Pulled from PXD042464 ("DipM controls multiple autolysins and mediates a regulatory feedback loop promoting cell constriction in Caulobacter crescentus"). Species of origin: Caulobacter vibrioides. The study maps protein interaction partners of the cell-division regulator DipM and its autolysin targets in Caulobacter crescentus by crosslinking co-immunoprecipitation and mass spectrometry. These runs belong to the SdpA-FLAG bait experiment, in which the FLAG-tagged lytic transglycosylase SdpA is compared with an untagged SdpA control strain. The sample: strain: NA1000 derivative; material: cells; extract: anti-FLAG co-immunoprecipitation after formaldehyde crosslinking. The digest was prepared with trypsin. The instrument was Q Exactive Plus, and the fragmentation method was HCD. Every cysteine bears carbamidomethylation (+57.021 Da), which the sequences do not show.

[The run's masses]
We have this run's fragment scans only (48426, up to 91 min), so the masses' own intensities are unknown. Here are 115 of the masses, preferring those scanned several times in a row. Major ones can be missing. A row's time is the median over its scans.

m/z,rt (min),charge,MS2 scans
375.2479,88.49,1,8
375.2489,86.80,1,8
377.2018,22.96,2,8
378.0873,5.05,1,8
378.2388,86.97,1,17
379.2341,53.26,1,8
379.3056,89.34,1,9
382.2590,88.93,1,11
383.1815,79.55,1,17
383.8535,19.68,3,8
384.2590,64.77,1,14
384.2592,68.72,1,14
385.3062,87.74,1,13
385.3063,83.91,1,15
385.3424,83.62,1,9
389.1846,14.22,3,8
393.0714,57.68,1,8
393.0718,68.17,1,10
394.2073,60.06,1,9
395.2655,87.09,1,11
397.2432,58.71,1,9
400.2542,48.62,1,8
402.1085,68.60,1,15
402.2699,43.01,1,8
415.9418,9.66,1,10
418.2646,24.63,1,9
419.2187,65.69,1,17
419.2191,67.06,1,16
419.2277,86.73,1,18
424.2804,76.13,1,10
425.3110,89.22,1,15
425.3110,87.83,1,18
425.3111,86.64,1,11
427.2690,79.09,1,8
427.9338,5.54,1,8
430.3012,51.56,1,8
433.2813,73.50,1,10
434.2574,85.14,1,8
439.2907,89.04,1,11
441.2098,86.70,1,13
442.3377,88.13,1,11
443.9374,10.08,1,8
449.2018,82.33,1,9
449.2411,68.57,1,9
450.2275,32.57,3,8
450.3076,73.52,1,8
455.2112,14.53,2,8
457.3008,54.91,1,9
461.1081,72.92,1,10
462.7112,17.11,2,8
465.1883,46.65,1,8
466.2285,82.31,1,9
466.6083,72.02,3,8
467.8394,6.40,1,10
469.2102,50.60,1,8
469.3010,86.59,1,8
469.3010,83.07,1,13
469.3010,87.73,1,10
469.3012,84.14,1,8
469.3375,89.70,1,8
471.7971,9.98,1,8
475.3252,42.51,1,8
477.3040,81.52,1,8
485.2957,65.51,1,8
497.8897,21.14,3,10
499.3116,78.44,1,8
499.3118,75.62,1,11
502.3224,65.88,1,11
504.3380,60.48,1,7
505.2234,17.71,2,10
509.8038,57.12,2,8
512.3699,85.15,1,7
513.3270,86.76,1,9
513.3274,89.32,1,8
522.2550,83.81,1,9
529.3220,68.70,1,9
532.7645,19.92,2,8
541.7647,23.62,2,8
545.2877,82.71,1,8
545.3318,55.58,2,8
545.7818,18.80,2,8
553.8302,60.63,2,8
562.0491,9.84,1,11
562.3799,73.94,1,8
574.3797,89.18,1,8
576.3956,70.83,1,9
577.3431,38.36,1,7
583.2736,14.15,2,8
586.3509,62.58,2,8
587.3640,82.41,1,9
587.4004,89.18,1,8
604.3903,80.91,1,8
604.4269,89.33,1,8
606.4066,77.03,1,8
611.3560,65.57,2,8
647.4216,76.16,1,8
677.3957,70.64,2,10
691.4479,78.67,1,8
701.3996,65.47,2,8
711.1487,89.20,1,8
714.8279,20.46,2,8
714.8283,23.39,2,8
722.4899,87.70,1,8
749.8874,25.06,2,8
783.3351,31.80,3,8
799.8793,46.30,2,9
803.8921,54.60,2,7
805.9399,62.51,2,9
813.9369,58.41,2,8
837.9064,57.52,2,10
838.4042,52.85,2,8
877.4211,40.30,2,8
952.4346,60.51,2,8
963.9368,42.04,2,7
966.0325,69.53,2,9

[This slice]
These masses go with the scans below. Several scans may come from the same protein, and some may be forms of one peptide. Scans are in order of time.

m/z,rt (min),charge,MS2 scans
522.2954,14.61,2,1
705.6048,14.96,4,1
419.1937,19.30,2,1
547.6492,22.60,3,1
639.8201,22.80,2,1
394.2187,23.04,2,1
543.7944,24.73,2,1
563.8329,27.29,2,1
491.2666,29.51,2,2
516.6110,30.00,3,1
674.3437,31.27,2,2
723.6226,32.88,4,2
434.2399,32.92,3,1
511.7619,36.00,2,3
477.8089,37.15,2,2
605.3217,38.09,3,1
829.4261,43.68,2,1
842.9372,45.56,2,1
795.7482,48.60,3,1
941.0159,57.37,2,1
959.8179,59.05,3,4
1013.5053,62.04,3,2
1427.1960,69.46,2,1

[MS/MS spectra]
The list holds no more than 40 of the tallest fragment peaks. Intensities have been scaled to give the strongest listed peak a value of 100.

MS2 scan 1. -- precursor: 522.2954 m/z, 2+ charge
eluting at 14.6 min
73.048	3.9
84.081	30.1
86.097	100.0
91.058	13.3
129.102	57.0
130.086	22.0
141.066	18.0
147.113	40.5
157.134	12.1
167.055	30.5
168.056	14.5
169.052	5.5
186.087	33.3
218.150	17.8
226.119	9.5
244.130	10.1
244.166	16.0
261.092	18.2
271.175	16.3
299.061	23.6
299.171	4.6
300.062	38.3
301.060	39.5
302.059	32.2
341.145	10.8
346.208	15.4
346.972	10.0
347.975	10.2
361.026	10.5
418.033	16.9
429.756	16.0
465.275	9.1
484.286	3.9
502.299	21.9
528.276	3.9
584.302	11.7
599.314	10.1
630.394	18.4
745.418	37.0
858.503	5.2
Best match: GGAIDKGVGAAK
Reliability: high, 99%
From: UPF0337 protein CC_0938 (CC_0938, Q9A9N8)
Labelled peaks: L/I immonium (86.097), y1-18 (129.102), y1 (147.113), y8 (745.418), b3 (186.087), K-17 immonium (84.081), y1-17 (130.086), y6 (502.299), y7 (630.394), y2 (218.150), y3-18 (271.175), y9^2 (429.756), y4 (346.208), b7 (599.314), internal-DK (244.130), y10^2 (465.275), y9 (858.503), b4 (299.171)

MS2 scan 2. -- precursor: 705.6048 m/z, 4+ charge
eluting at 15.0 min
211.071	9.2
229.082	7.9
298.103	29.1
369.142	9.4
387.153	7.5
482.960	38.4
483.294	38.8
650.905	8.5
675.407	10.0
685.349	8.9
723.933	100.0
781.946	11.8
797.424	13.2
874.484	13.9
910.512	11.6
Best match: no peptide assigned

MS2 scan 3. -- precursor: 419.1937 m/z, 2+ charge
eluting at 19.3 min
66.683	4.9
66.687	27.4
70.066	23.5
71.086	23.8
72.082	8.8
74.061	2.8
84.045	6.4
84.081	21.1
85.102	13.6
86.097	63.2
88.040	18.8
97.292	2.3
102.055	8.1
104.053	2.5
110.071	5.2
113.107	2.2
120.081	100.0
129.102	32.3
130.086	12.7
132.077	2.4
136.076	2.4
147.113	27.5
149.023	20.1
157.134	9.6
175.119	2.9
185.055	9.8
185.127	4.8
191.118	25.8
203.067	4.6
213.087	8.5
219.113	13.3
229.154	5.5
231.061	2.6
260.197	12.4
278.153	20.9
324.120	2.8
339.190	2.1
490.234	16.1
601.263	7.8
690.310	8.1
Best match: FAEPDMK
Reliability: high, 99%
From: Polar localization protein TipN (tipN, A0A0H3C899)
Labelled peaks: F immonium (120.081), y1-18 (129.102), y1 (147.113), a2 (191.118), P immonium (70.066), K-17 immonium (84.081), y2 (278.153), D immonium (88.040), y4 (490.234), b2 (219.113), y1-17 (130.086), internal-PD (213.087), E immonium (102.055), y6 (690.310), y5-18 (601.263), E-18 immonium (84.045), M immonium (104.053)

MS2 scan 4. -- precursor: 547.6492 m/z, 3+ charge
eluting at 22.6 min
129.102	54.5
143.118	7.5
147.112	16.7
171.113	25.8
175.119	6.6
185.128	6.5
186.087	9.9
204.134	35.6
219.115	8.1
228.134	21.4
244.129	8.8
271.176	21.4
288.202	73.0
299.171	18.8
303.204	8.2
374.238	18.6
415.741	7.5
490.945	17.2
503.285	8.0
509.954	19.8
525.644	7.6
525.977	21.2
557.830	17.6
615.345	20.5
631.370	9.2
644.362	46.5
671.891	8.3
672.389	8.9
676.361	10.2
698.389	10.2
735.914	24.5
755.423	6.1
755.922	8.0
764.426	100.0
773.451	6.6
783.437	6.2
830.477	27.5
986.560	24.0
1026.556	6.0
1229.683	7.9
Best match: IGGAIDKGVGAAKEAVGK
Reliability: high, 99%
From: UPF0337 protein CC_0938 (CC_0938, Q9A9N8)
Labelled peaks: y17^2 (764.426), y1-18 (129.102), y2 (204.134), y9 (830.477), b2 (171.113), y16^2 (735.914), y11 (986.560), b3 (228.134), a4 (271.176), y13^2 (615.345), y17^3 (509.954), b4 (299.171), y4 (374.238), y12^2 (557.830), y16^3 (490.945), y1 (147.112), internal-GGA (186.087), y6 (631.370), y14^2 iso1 (672.389), internal-DK (244.129), y14^2 (671.891), y3 (303.204), y5 (503.285), y17-17^2 (755.922), y13 (1229.683), y9^2 (415.741), a2 (143.118), y8 (773.451), internal-AI (185.128), y17-18^2 (755.423)

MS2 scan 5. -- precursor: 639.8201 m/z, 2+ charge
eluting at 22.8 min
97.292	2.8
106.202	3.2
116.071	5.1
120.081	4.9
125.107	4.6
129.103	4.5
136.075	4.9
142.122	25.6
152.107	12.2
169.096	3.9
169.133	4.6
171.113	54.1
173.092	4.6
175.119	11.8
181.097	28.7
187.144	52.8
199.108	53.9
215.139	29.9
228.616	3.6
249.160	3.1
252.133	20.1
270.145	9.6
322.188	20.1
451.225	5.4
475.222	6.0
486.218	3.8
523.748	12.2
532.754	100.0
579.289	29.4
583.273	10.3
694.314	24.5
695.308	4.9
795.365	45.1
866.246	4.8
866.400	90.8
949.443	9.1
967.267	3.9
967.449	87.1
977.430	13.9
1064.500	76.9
Best match: LTPTATDQEFR
Reliability: high, 99%
From: Polar localization protein TipN (tipN, A0A0H3C899)
Labelled peaks: y9^2 (532.754), y7 (866.400), y8 (967.449), y9 (1064.500), internal-TP-28 (171.113), internal-TP (199.108), a2 (187.144), y6 (795.365), b2 (215.139), y4 (579.289), internal-TP-18 (181.097), y5 (694.314), internal-PTA-18 (252.133), y2 (322.188), y9-18^2 (523.748), y1 (175.119), y10^2 (583.273), internal-PTA (270.145), y8-18 (949.443), y8-18^2 (475.222), y3 (451.225), F immonium (120.081), internal-TA (173.092), internal-PTATD (486.218)

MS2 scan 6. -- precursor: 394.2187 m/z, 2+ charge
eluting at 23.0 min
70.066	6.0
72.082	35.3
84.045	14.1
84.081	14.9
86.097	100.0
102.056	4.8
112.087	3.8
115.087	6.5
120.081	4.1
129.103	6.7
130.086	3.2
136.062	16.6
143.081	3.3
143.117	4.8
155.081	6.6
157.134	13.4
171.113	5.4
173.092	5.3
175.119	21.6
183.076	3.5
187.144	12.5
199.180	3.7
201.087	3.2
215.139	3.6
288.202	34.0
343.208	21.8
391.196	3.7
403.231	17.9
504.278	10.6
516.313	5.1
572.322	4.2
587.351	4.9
Best match: EAALDLR
Reliability: high, 99%
From: Polar localization protein TipN (tipN, A0A0H3C899)
Labelled peaks: L/I immonium (86.097), y2 (288.202), y1 (175.119), y3 (403.231), E-18 immonium (84.045), internal-AA-28 (115.087), a2 (173.092), y4 (516.313), y5 (587.351), a1 (102.056), R-17 immonium (112.087), b2-18 (183.076), internal-AA (143.081), b2 (201.087)

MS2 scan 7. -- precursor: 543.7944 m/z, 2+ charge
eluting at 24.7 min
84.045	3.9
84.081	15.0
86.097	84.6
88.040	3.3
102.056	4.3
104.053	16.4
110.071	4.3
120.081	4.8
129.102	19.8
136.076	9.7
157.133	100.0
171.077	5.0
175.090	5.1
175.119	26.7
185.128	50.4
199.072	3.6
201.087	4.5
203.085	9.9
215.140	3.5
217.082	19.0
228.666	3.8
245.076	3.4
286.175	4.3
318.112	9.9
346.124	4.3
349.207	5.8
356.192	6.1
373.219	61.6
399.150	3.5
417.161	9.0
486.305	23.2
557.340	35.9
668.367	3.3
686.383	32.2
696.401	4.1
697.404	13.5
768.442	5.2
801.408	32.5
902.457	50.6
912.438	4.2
Best match: ALTDEAIPTR
Reliability: high, 99%
From: Lysine--tRNA ligase (lysS, B8GXH3)
Labelled peaks: a2 (157.133), L/I immonium (86.097), y3 (373.219), y8 (902.457), b2 (185.128), y5 (557.340), y7 (801.408), y6 (686.383), y1 (175.119), y4 (486.305), internal-TD (217.082), internal-TDEA (417.161), y3-17 (356.192), internal-EA (201.087), E immonium (102.056), b3 (286.175), internal-TDE (346.124), E-18 immonium (84.045), internal-TD-18 (199.072), internal-LT (215.140), internal-DE (245.076), D immonium (88.040), y6-18 (668.367)

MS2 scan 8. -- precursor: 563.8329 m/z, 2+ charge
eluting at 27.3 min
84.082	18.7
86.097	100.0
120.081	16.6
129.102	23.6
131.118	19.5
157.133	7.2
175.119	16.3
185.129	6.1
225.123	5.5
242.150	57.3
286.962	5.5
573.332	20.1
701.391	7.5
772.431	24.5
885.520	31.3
Best match: LQLAQPTVTR
Reliability: high, 99%
From: MarR-family HTH transcriptional regulator / N-acyltransferase (CCNA_03989, A0A0H3J4B5)
Labelled peaks: L/I immonium (86.097), b2 (242.150), y8 (885.520), y7 (772.431), y5 (573.332), y1 (175.119), y6 (701.391), internal-LA-28 (157.133), internal-LA (185.129), b2-17 (225.123)

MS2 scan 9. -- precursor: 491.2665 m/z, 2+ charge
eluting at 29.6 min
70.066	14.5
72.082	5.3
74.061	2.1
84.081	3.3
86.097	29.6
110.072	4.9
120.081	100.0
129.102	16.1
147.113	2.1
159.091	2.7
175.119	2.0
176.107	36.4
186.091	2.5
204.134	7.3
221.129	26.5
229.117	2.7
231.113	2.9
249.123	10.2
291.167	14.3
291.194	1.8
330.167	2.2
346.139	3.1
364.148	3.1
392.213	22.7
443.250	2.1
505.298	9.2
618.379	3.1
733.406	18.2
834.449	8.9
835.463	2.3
Best match: FTDLITSGK
Reliability: high, 99%
From: ferredoxin--NADP(+) reductase (CCNA_03314, A0A0H3CCT2)
Labelled peaks: F immonium (120.081), L/I immonium (86.097), a2 (221.129), y4 (392.213), y7 (733.406), y1-18 (129.102), y3 (291.167), b2 (249.123), y5 (505.298), y8 (834.449), y2 (204.134), K-17 immonium (84.081), b3-18 (346.139), y6 (618.379), b3 (364.148), b2-18 (231.113), internal-DL (229.117), internal-TDL (330.167), T immonium (74.061), internal-TDLI (443.250), y1 (147.113)

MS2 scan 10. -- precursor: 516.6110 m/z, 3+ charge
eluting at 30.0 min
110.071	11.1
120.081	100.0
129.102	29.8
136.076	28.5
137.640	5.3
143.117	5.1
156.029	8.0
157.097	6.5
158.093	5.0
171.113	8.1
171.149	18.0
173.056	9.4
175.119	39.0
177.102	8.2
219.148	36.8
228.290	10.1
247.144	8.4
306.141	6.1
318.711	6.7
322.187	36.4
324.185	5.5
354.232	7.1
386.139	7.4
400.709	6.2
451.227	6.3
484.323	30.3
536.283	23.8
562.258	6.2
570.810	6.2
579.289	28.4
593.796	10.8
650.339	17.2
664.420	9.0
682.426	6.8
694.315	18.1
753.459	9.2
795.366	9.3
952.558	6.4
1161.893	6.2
Against scan 5, this peptide measures about 269.19 Da heavier. Recurring here: scan 5's y1, y2, y3, y4, y5 and y6. Moved by the same mass: that scan's b2 to 484.323 (b4 here).
Best match: LRLTPTATDQEFR
Reliability: high, 99%
From: Polar localization protein TipN (tipN, A0A0H3C899)
Labelled peaks: F immonium (120.081), y1 (175.119), y2 (322.187), b4 (484.323), y4 (579.289), y5 (694.315), y6 (795.366), b7 (753.459), b6-18 (664.420), b6 (682.426), y3 (451.227), y4-17 (562.258), y1-17 (158.093)

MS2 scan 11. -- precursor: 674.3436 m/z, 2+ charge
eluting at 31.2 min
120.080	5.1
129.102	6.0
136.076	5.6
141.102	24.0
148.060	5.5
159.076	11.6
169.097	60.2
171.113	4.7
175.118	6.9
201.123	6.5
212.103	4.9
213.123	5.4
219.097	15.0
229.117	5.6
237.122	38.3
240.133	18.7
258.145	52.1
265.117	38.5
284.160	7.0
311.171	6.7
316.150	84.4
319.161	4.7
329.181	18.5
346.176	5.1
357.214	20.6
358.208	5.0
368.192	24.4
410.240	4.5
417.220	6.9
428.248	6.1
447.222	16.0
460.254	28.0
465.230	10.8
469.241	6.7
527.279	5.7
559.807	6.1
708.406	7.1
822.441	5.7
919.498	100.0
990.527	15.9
Best match: TYVTVTPAAQPAE
Reliability: fairly high, 90%
From: Large ribosomal subunit protein bL27 (rpmA, B8GYX1)
Labelled peaks: y3 (316.150), b2 (265.117), a2 (237.122), internal-PAAQ (368.192), internal-PAA (240.133), b4-18 (447.222), y2 (219.097), b4 (465.230), Y immonium (136.076), y1 (148.060), b3-18 (346.176)
Probable second peptide in the scan: SAVVAPGGPPPLER, 2+, precursor 673.87. Ions: b2 (159.076), y1 (175.118), b3 (258.145), b4 (357.214), b5 (428.248), y6 (708.406), y8 (822.441), y9 (919.498)

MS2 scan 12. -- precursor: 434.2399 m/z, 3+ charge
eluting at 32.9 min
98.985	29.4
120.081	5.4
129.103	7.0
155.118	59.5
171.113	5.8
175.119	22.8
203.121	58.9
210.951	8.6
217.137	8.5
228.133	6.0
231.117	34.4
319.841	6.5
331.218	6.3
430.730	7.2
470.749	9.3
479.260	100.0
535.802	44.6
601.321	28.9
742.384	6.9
Best match: VMLPTLGEERR
Reliability: high, 99%
From: Lysine--tRNA ligase (lysS, B8GXH3)
Labelled peaks: y8^2 (479.260), a2 (203.121), y9^2 (535.802), b2 (231.117), y10^2 (601.321), y1 (175.119), y8-17^2 (470.749), y7^2 (430.730), y6-17 (742.384), y8^3 (319.841), y2 (331.218), internal-LG (171.113)

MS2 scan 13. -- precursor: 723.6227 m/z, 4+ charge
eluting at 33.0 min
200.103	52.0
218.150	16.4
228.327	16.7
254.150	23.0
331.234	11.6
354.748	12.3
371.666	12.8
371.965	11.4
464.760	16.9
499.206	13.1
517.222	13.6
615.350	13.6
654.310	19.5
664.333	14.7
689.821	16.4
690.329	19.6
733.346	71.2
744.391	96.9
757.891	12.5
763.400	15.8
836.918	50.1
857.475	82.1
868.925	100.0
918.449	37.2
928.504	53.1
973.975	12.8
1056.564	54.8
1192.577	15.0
Best match: no peptide assigned
Some peaks fit a peptide that may have been co-isolated: KVTTNAEIAQVGTISANGDKEVGEM(+15.99)IAK, 4+, precursor 723.38. Ions: y2 (218.150), y3 (331.234), b6 (615.350), y6 (664.333), b7 (744.391), y7 (763.400), b8 (857.475), b9 (928.504), b10 (1056.564)

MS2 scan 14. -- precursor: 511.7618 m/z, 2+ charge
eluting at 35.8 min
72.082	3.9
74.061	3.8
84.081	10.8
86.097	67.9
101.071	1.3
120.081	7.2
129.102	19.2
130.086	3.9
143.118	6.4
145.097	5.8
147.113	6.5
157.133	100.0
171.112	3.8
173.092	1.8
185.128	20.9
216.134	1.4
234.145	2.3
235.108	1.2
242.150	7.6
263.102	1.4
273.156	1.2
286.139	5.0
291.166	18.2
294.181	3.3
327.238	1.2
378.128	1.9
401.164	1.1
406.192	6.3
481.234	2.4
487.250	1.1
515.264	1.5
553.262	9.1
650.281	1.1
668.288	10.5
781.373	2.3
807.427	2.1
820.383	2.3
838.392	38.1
Best match: AIGLDFDGSK
Reliability: high, 99%
From: Glutathione-dependent peroxiredoxin (CCNA_03505, A0A0H3CD91)
Labelled peaks: a2 (157.133), L/I immonium (86.097), y8 (838.392), b2 (185.128), y1-18 (129.102), y3 (291.166), K-17 immonium (84.081), y6 (668.288), y5 (553.262), b3 (242.150), F immonium (120.081), y1 (147.113), internal-IG-28 (143.118), y4 (406.192), internal-GLD (286.139), y1-17 (130.086), internal-IG (171.112), y2 (234.145), y7 (781.373), y8-18 (820.383), internal-DFD (378.128), internal-DF (263.102), y2-18 (216.134), internal-DF-28 (235.108), y3-18 (273.156), y6-18 (650.281)

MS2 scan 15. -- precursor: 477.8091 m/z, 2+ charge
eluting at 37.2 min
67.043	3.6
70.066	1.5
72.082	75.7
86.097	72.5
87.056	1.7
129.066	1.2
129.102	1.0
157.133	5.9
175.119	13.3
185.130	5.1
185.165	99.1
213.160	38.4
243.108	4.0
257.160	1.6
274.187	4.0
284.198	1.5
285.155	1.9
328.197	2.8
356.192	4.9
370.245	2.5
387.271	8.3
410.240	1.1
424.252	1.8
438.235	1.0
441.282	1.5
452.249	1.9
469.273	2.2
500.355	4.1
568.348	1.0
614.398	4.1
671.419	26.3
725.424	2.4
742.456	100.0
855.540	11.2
Best match: VLAGNILVR
Reliability: high, 99%
From: Large ribosomal subunit protein bL27 (rpmA, B8GYX1)
Labelled peaks: y7 (742.456), a2 (185.165), V immonium (72.082), L/I immonium (86.097), b2 (213.160), y6 (671.419), y1 (175.119), y8 (855.540), y3 (387.271), internal-LA-28 (157.133), internal-LA (185.130), internal-LAGN (356.192), y5 (614.398), y4 (500.355), y2 (274.187), internal-AGN (243.108), y3-17 (370.245), y7-17 (725.424), internal-GNI (285.155), N immonium (87.056), y2-17 (257.160), b3 (284.198), internal-AG (129.066), b5-17 (438.235), b6 (568.348)

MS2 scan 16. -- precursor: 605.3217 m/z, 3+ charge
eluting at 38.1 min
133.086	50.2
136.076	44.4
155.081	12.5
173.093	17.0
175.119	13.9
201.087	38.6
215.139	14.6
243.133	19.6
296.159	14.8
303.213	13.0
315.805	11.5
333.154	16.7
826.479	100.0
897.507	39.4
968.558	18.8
Best match: EALEAFNAAAPSPLEKR
Reliability: fairly high, 90%
From: 3-deoxy-manno-octulosonate cytidylyltransferase (CCNA_03029, A0A0H3CB80)
Labelled peaks: y7 (826.479), y8 (897.507), b2 (201.087), internal-LE (243.133), y9 (968.558), a2 (173.093), internal-AFN (333.154), b3-18 (296.159), internal-LE-28 (215.139), y1 (175.119), y2 (303.213)

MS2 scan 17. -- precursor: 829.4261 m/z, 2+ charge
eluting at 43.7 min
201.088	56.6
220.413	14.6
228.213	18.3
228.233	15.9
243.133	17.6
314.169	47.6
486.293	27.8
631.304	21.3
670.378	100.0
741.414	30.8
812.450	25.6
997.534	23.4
Relative to scan 16, this peptide measures about 156.11 Da lighter. Shared peaks include scan 16's b2. Shifted by that mass: scan 16's y7 to 670.378 (y6 here), y8 to 741.414 (y7 here), y9 to 812.450 (y8 here).
Best match: EALEAFNAAAPSPLEK
Reliability: fairly high, 90%
From: 3-deoxy-manno-octulosonate cytidylyltransferase (CCNA_03029, A0A0H3CB80)
Labelled peaks: y6 (670.378), b2 (201.088), b3 (314.169), y7 (741.414), y4 (486.293), y8 (812.450), y10 (997.534), internal-LE (243.133)

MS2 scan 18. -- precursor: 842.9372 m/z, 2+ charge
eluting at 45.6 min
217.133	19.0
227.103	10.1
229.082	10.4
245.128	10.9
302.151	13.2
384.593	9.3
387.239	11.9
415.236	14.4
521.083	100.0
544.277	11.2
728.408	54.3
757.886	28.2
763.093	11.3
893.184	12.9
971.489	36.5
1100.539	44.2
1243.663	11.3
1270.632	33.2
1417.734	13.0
Best match: VAPFGLEGGEPGALGSAR
Reliability: fairly high, 90%
From: N-methylhydantoinase HyuB (CCNA_02454, A0A0H3C9T9)
Labelled peaks: y8 (728.408), y12 (1100.539), y11 (971.489), y14 (1270.632), y16^2 (757.886), internal-PF-28 (217.133), b4 (415.236), internal-PFG (302.151), a4 (387.239), internal-PFGLE (544.277), internal-PF (245.128), internal-EP (227.103)

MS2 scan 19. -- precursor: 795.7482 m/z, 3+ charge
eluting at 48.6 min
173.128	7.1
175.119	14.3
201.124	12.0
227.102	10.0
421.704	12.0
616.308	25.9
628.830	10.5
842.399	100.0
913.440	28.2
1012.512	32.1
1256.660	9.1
Best match: ILKEFGDADIATVVAPEASPADR
Reliability: low, 60%
Alternatives: none of these [low, 40%]
From: 3-deoxy-manno-octulosonate cytidylyltransferase (CCNA_03029, A0A0H3CB80), if the peptide is right
Labelled peaks: y8 (842.399), y10 (1012.512), y9 (913.440), y6 (616.308), y1 (175.119), internal-TV (201.124), y8^2 (421.704), b12-18^2 (628.830), internal-PE (227.102), b12-18 (1256.660), internal-TV-28 (173.128)

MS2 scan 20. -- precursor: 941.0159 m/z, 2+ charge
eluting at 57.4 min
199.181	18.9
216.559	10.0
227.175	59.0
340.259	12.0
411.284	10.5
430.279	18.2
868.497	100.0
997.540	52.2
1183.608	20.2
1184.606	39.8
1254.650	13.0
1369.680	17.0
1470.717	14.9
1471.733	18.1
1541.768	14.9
Best match: ILLATDAWEPQVNGVVR
Reliability: high, 99%
From: GT1-family glycosyltransferase (CCNA_03455, A0A0H3CEZ7)
Labelled peaks: y8 (868.497), b2 (227.175), y9 (997.540), y10 (1183.608), a2 (199.181), y4 (430.279), y13 iso1 (1471.733), y12 (1369.680), y13 (1470.717), y14 (1541.768), y11 (1254.650), b3 (340.259)

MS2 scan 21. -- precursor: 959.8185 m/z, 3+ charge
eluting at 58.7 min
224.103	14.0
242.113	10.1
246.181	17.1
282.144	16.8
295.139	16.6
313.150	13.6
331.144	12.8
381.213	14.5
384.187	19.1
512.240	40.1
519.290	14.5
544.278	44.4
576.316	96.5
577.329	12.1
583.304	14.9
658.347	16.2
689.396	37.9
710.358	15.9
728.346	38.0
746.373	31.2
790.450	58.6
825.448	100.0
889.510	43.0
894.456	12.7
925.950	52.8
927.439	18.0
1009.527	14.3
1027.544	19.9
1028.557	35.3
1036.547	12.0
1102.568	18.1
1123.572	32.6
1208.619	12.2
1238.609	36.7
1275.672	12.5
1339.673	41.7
Best match: not identified

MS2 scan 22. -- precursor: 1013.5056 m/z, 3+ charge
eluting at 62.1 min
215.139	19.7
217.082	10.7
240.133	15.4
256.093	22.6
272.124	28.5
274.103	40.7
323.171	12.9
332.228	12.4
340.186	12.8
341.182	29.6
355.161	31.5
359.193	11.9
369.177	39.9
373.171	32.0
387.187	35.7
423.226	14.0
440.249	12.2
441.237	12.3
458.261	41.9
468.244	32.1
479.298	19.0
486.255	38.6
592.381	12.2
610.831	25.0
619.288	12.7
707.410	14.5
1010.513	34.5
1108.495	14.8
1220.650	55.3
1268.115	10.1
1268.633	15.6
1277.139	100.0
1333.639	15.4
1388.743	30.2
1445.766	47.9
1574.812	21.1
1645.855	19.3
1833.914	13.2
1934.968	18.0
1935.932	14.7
Best match: VGDTLPAATFMTSTAEGPAPISTDDIFKGK
Reliability: high, 99%
From: Glutathione-dependent peroxiredoxin (CCNA_03505, A0A0H3CD91)
Labelled peaks: y25^2 (1277.139), y11 (1220.650), y14 (1445.766), a5 (458.261), internal-GDT (274.103), b5 (486.255), internal-GDTL (387.187), y9 (1010.513), b5-18 (468.244), b4 (373.171), b4-18 (355.161), y13 (1388.743), internal-PAAT (341.182), b3 (272.124), y11^2 (610.831), internal-GDT-18 (256.093), y15 (1574.812), internal-TL (215.139), y16 (1645.855), y4 (479.298), y19 (1934.968), y25-17^2 (1268.633), internal-PAA (240.133), y6 (707.410), y18 (1833.914), internal-GPAP (323.171), internal-PAATFM (619.288), y3 (332.228), y5 (592.381), internal-DT (217.082), y25-18^2 (1268.115)

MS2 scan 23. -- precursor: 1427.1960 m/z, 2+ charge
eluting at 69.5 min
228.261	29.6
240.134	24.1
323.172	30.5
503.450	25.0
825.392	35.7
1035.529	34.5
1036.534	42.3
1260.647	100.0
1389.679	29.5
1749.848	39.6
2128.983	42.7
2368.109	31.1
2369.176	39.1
Compared with scan 22, this peptide measures about 185.12 Da lighter. Shifted by that mass: that scan's y9 to 825.392 (y7 here), y11 to 1035.529 (y9 here), y14 to 1260.647 (y12 here), y15 to 1389.679 (y13 here), y19 to 1749.848 (y17 here).
Best match: VGDTLPAATFMTSTAEGPAPISTDDIFK
Reliability: fairly high, 90%
From: Glutathione-dependent peroxiredoxin (CCNA_03505, A0A0H3CD91)
Labelled peaks: y12 (1260.647), y20 (2128.983), y9 iso1 (1036.534), y17 (1749.848), y7 (825.392), y9 (1035.529), y23 (2368.109), internal-GPAP (323.172), y13 (1389.679), internal-PAA (240.134)

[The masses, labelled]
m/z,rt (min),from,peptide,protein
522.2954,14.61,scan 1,GGAIDKGVGAAK,CC_0938
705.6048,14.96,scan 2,unknown,-
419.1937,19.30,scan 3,FAEPDMK,tipN
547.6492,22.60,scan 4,IGGAIDKGVGAAKEAVGK,CC_0938
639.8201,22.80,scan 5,LTPTATDQEFR,tipN
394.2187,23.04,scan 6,EAALDLR,tipN
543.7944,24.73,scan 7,ALTDEAIPTR,lysS
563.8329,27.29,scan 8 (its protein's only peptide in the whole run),LQLAQPTVTR,MarR-family HTH transcriptional regulator / N-acyltransferase (A0A0H3J4B5) (rests on one peptide)
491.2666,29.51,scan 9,FTDLITSGK,ferredoxin--NADP(+) reductase (A0A0H3CCT2)
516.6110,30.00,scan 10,LRLTPTATDQEFR,tipN
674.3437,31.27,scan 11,TYVTVTPAAQPAE,rpmA
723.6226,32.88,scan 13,unknown,-
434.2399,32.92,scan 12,VMLPTLGEERR,lysS
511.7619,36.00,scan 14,AIGLDFDGSK,Glutathione-dependent peroxiredoxin (A0A0H3CD91)
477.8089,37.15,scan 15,VLAGNILVR,rpmA
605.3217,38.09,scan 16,EALEAFNAAAPSPLEKR,3-deoxy-manno-octulosonate cytidylyltransferase (A0A0H3CB80)
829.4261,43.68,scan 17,EALEAFNAAAPSPLEK,3-deoxy-manno-octulosonate cytidylyltransferase (A0A0H3CB80)
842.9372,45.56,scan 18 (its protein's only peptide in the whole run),VAPFGLEGGEPGALGSAR,N-methylhydantoinase HyuB (A0A0H3C9T9) (rests on one peptide)
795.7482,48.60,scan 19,ILKEFGDADIATVVAPEASPADR (uncertain),"3-deoxy-manno-octulosonate cytidylyltransferase (A0A0H3CB80), if the peptide is right"
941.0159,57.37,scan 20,ILLATDAWEPQVNGVVR,GT1-family glycosyltransferase (A0A0H3CEZ7)
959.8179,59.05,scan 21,unknown,-
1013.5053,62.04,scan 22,VGDTLPAATFMTSTAEGPAPISTDDIFKGK,Glutathione-dependent peroxiredoxin (A0A0H3CD91)
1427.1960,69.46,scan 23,VGDTLPAATFMTSTAEGPAPISTDDIFK,Glutathione-dependent peroxiredoxin (A0A0H3CD91)

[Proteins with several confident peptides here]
- Scans 1 and 4: 2 peptides of UPF0337 protein CC_0938 (CC_0938, Q9A9N8). These scans cover residues 8-25 of its 67 residues.
- Scans 3, 5, 6 and 10: 4 peptides of Polar localization protein TipN (tipN, A0A0H3C899). These scans cover residues 79-85, 117-123 and 711-723 of its 882 residues.
- Scans 7 and 12: 2 peptides of Lysine--tRNA ligase (lysS, B8GXH3). These scans cover residues 96-105 and 200-210 of its 552 residues.
- Scans 11 and 15: 2 peptides of Large ribosomal subunit protein bL27 (rpmA, B8GYX1). These scans cover residues 31-39 and 77-89 of its 89 residues.
- Scans 14, 22 and 23: 3 peptides of Glutathione-dependent peroxiredoxin (CCNA_03505, A0A0H3CD91). These scans cover residues 5-34 and 109-118 of its 160 residues.
- Scans 16 and 17: 2 peptides of 3-deoxy-manno-octulosonate cytidylyltransferase (CCNA_03029, A0A0H3CB80). These scans cover residues 185-201 of its 245 residues. Scan 19 may belong here too.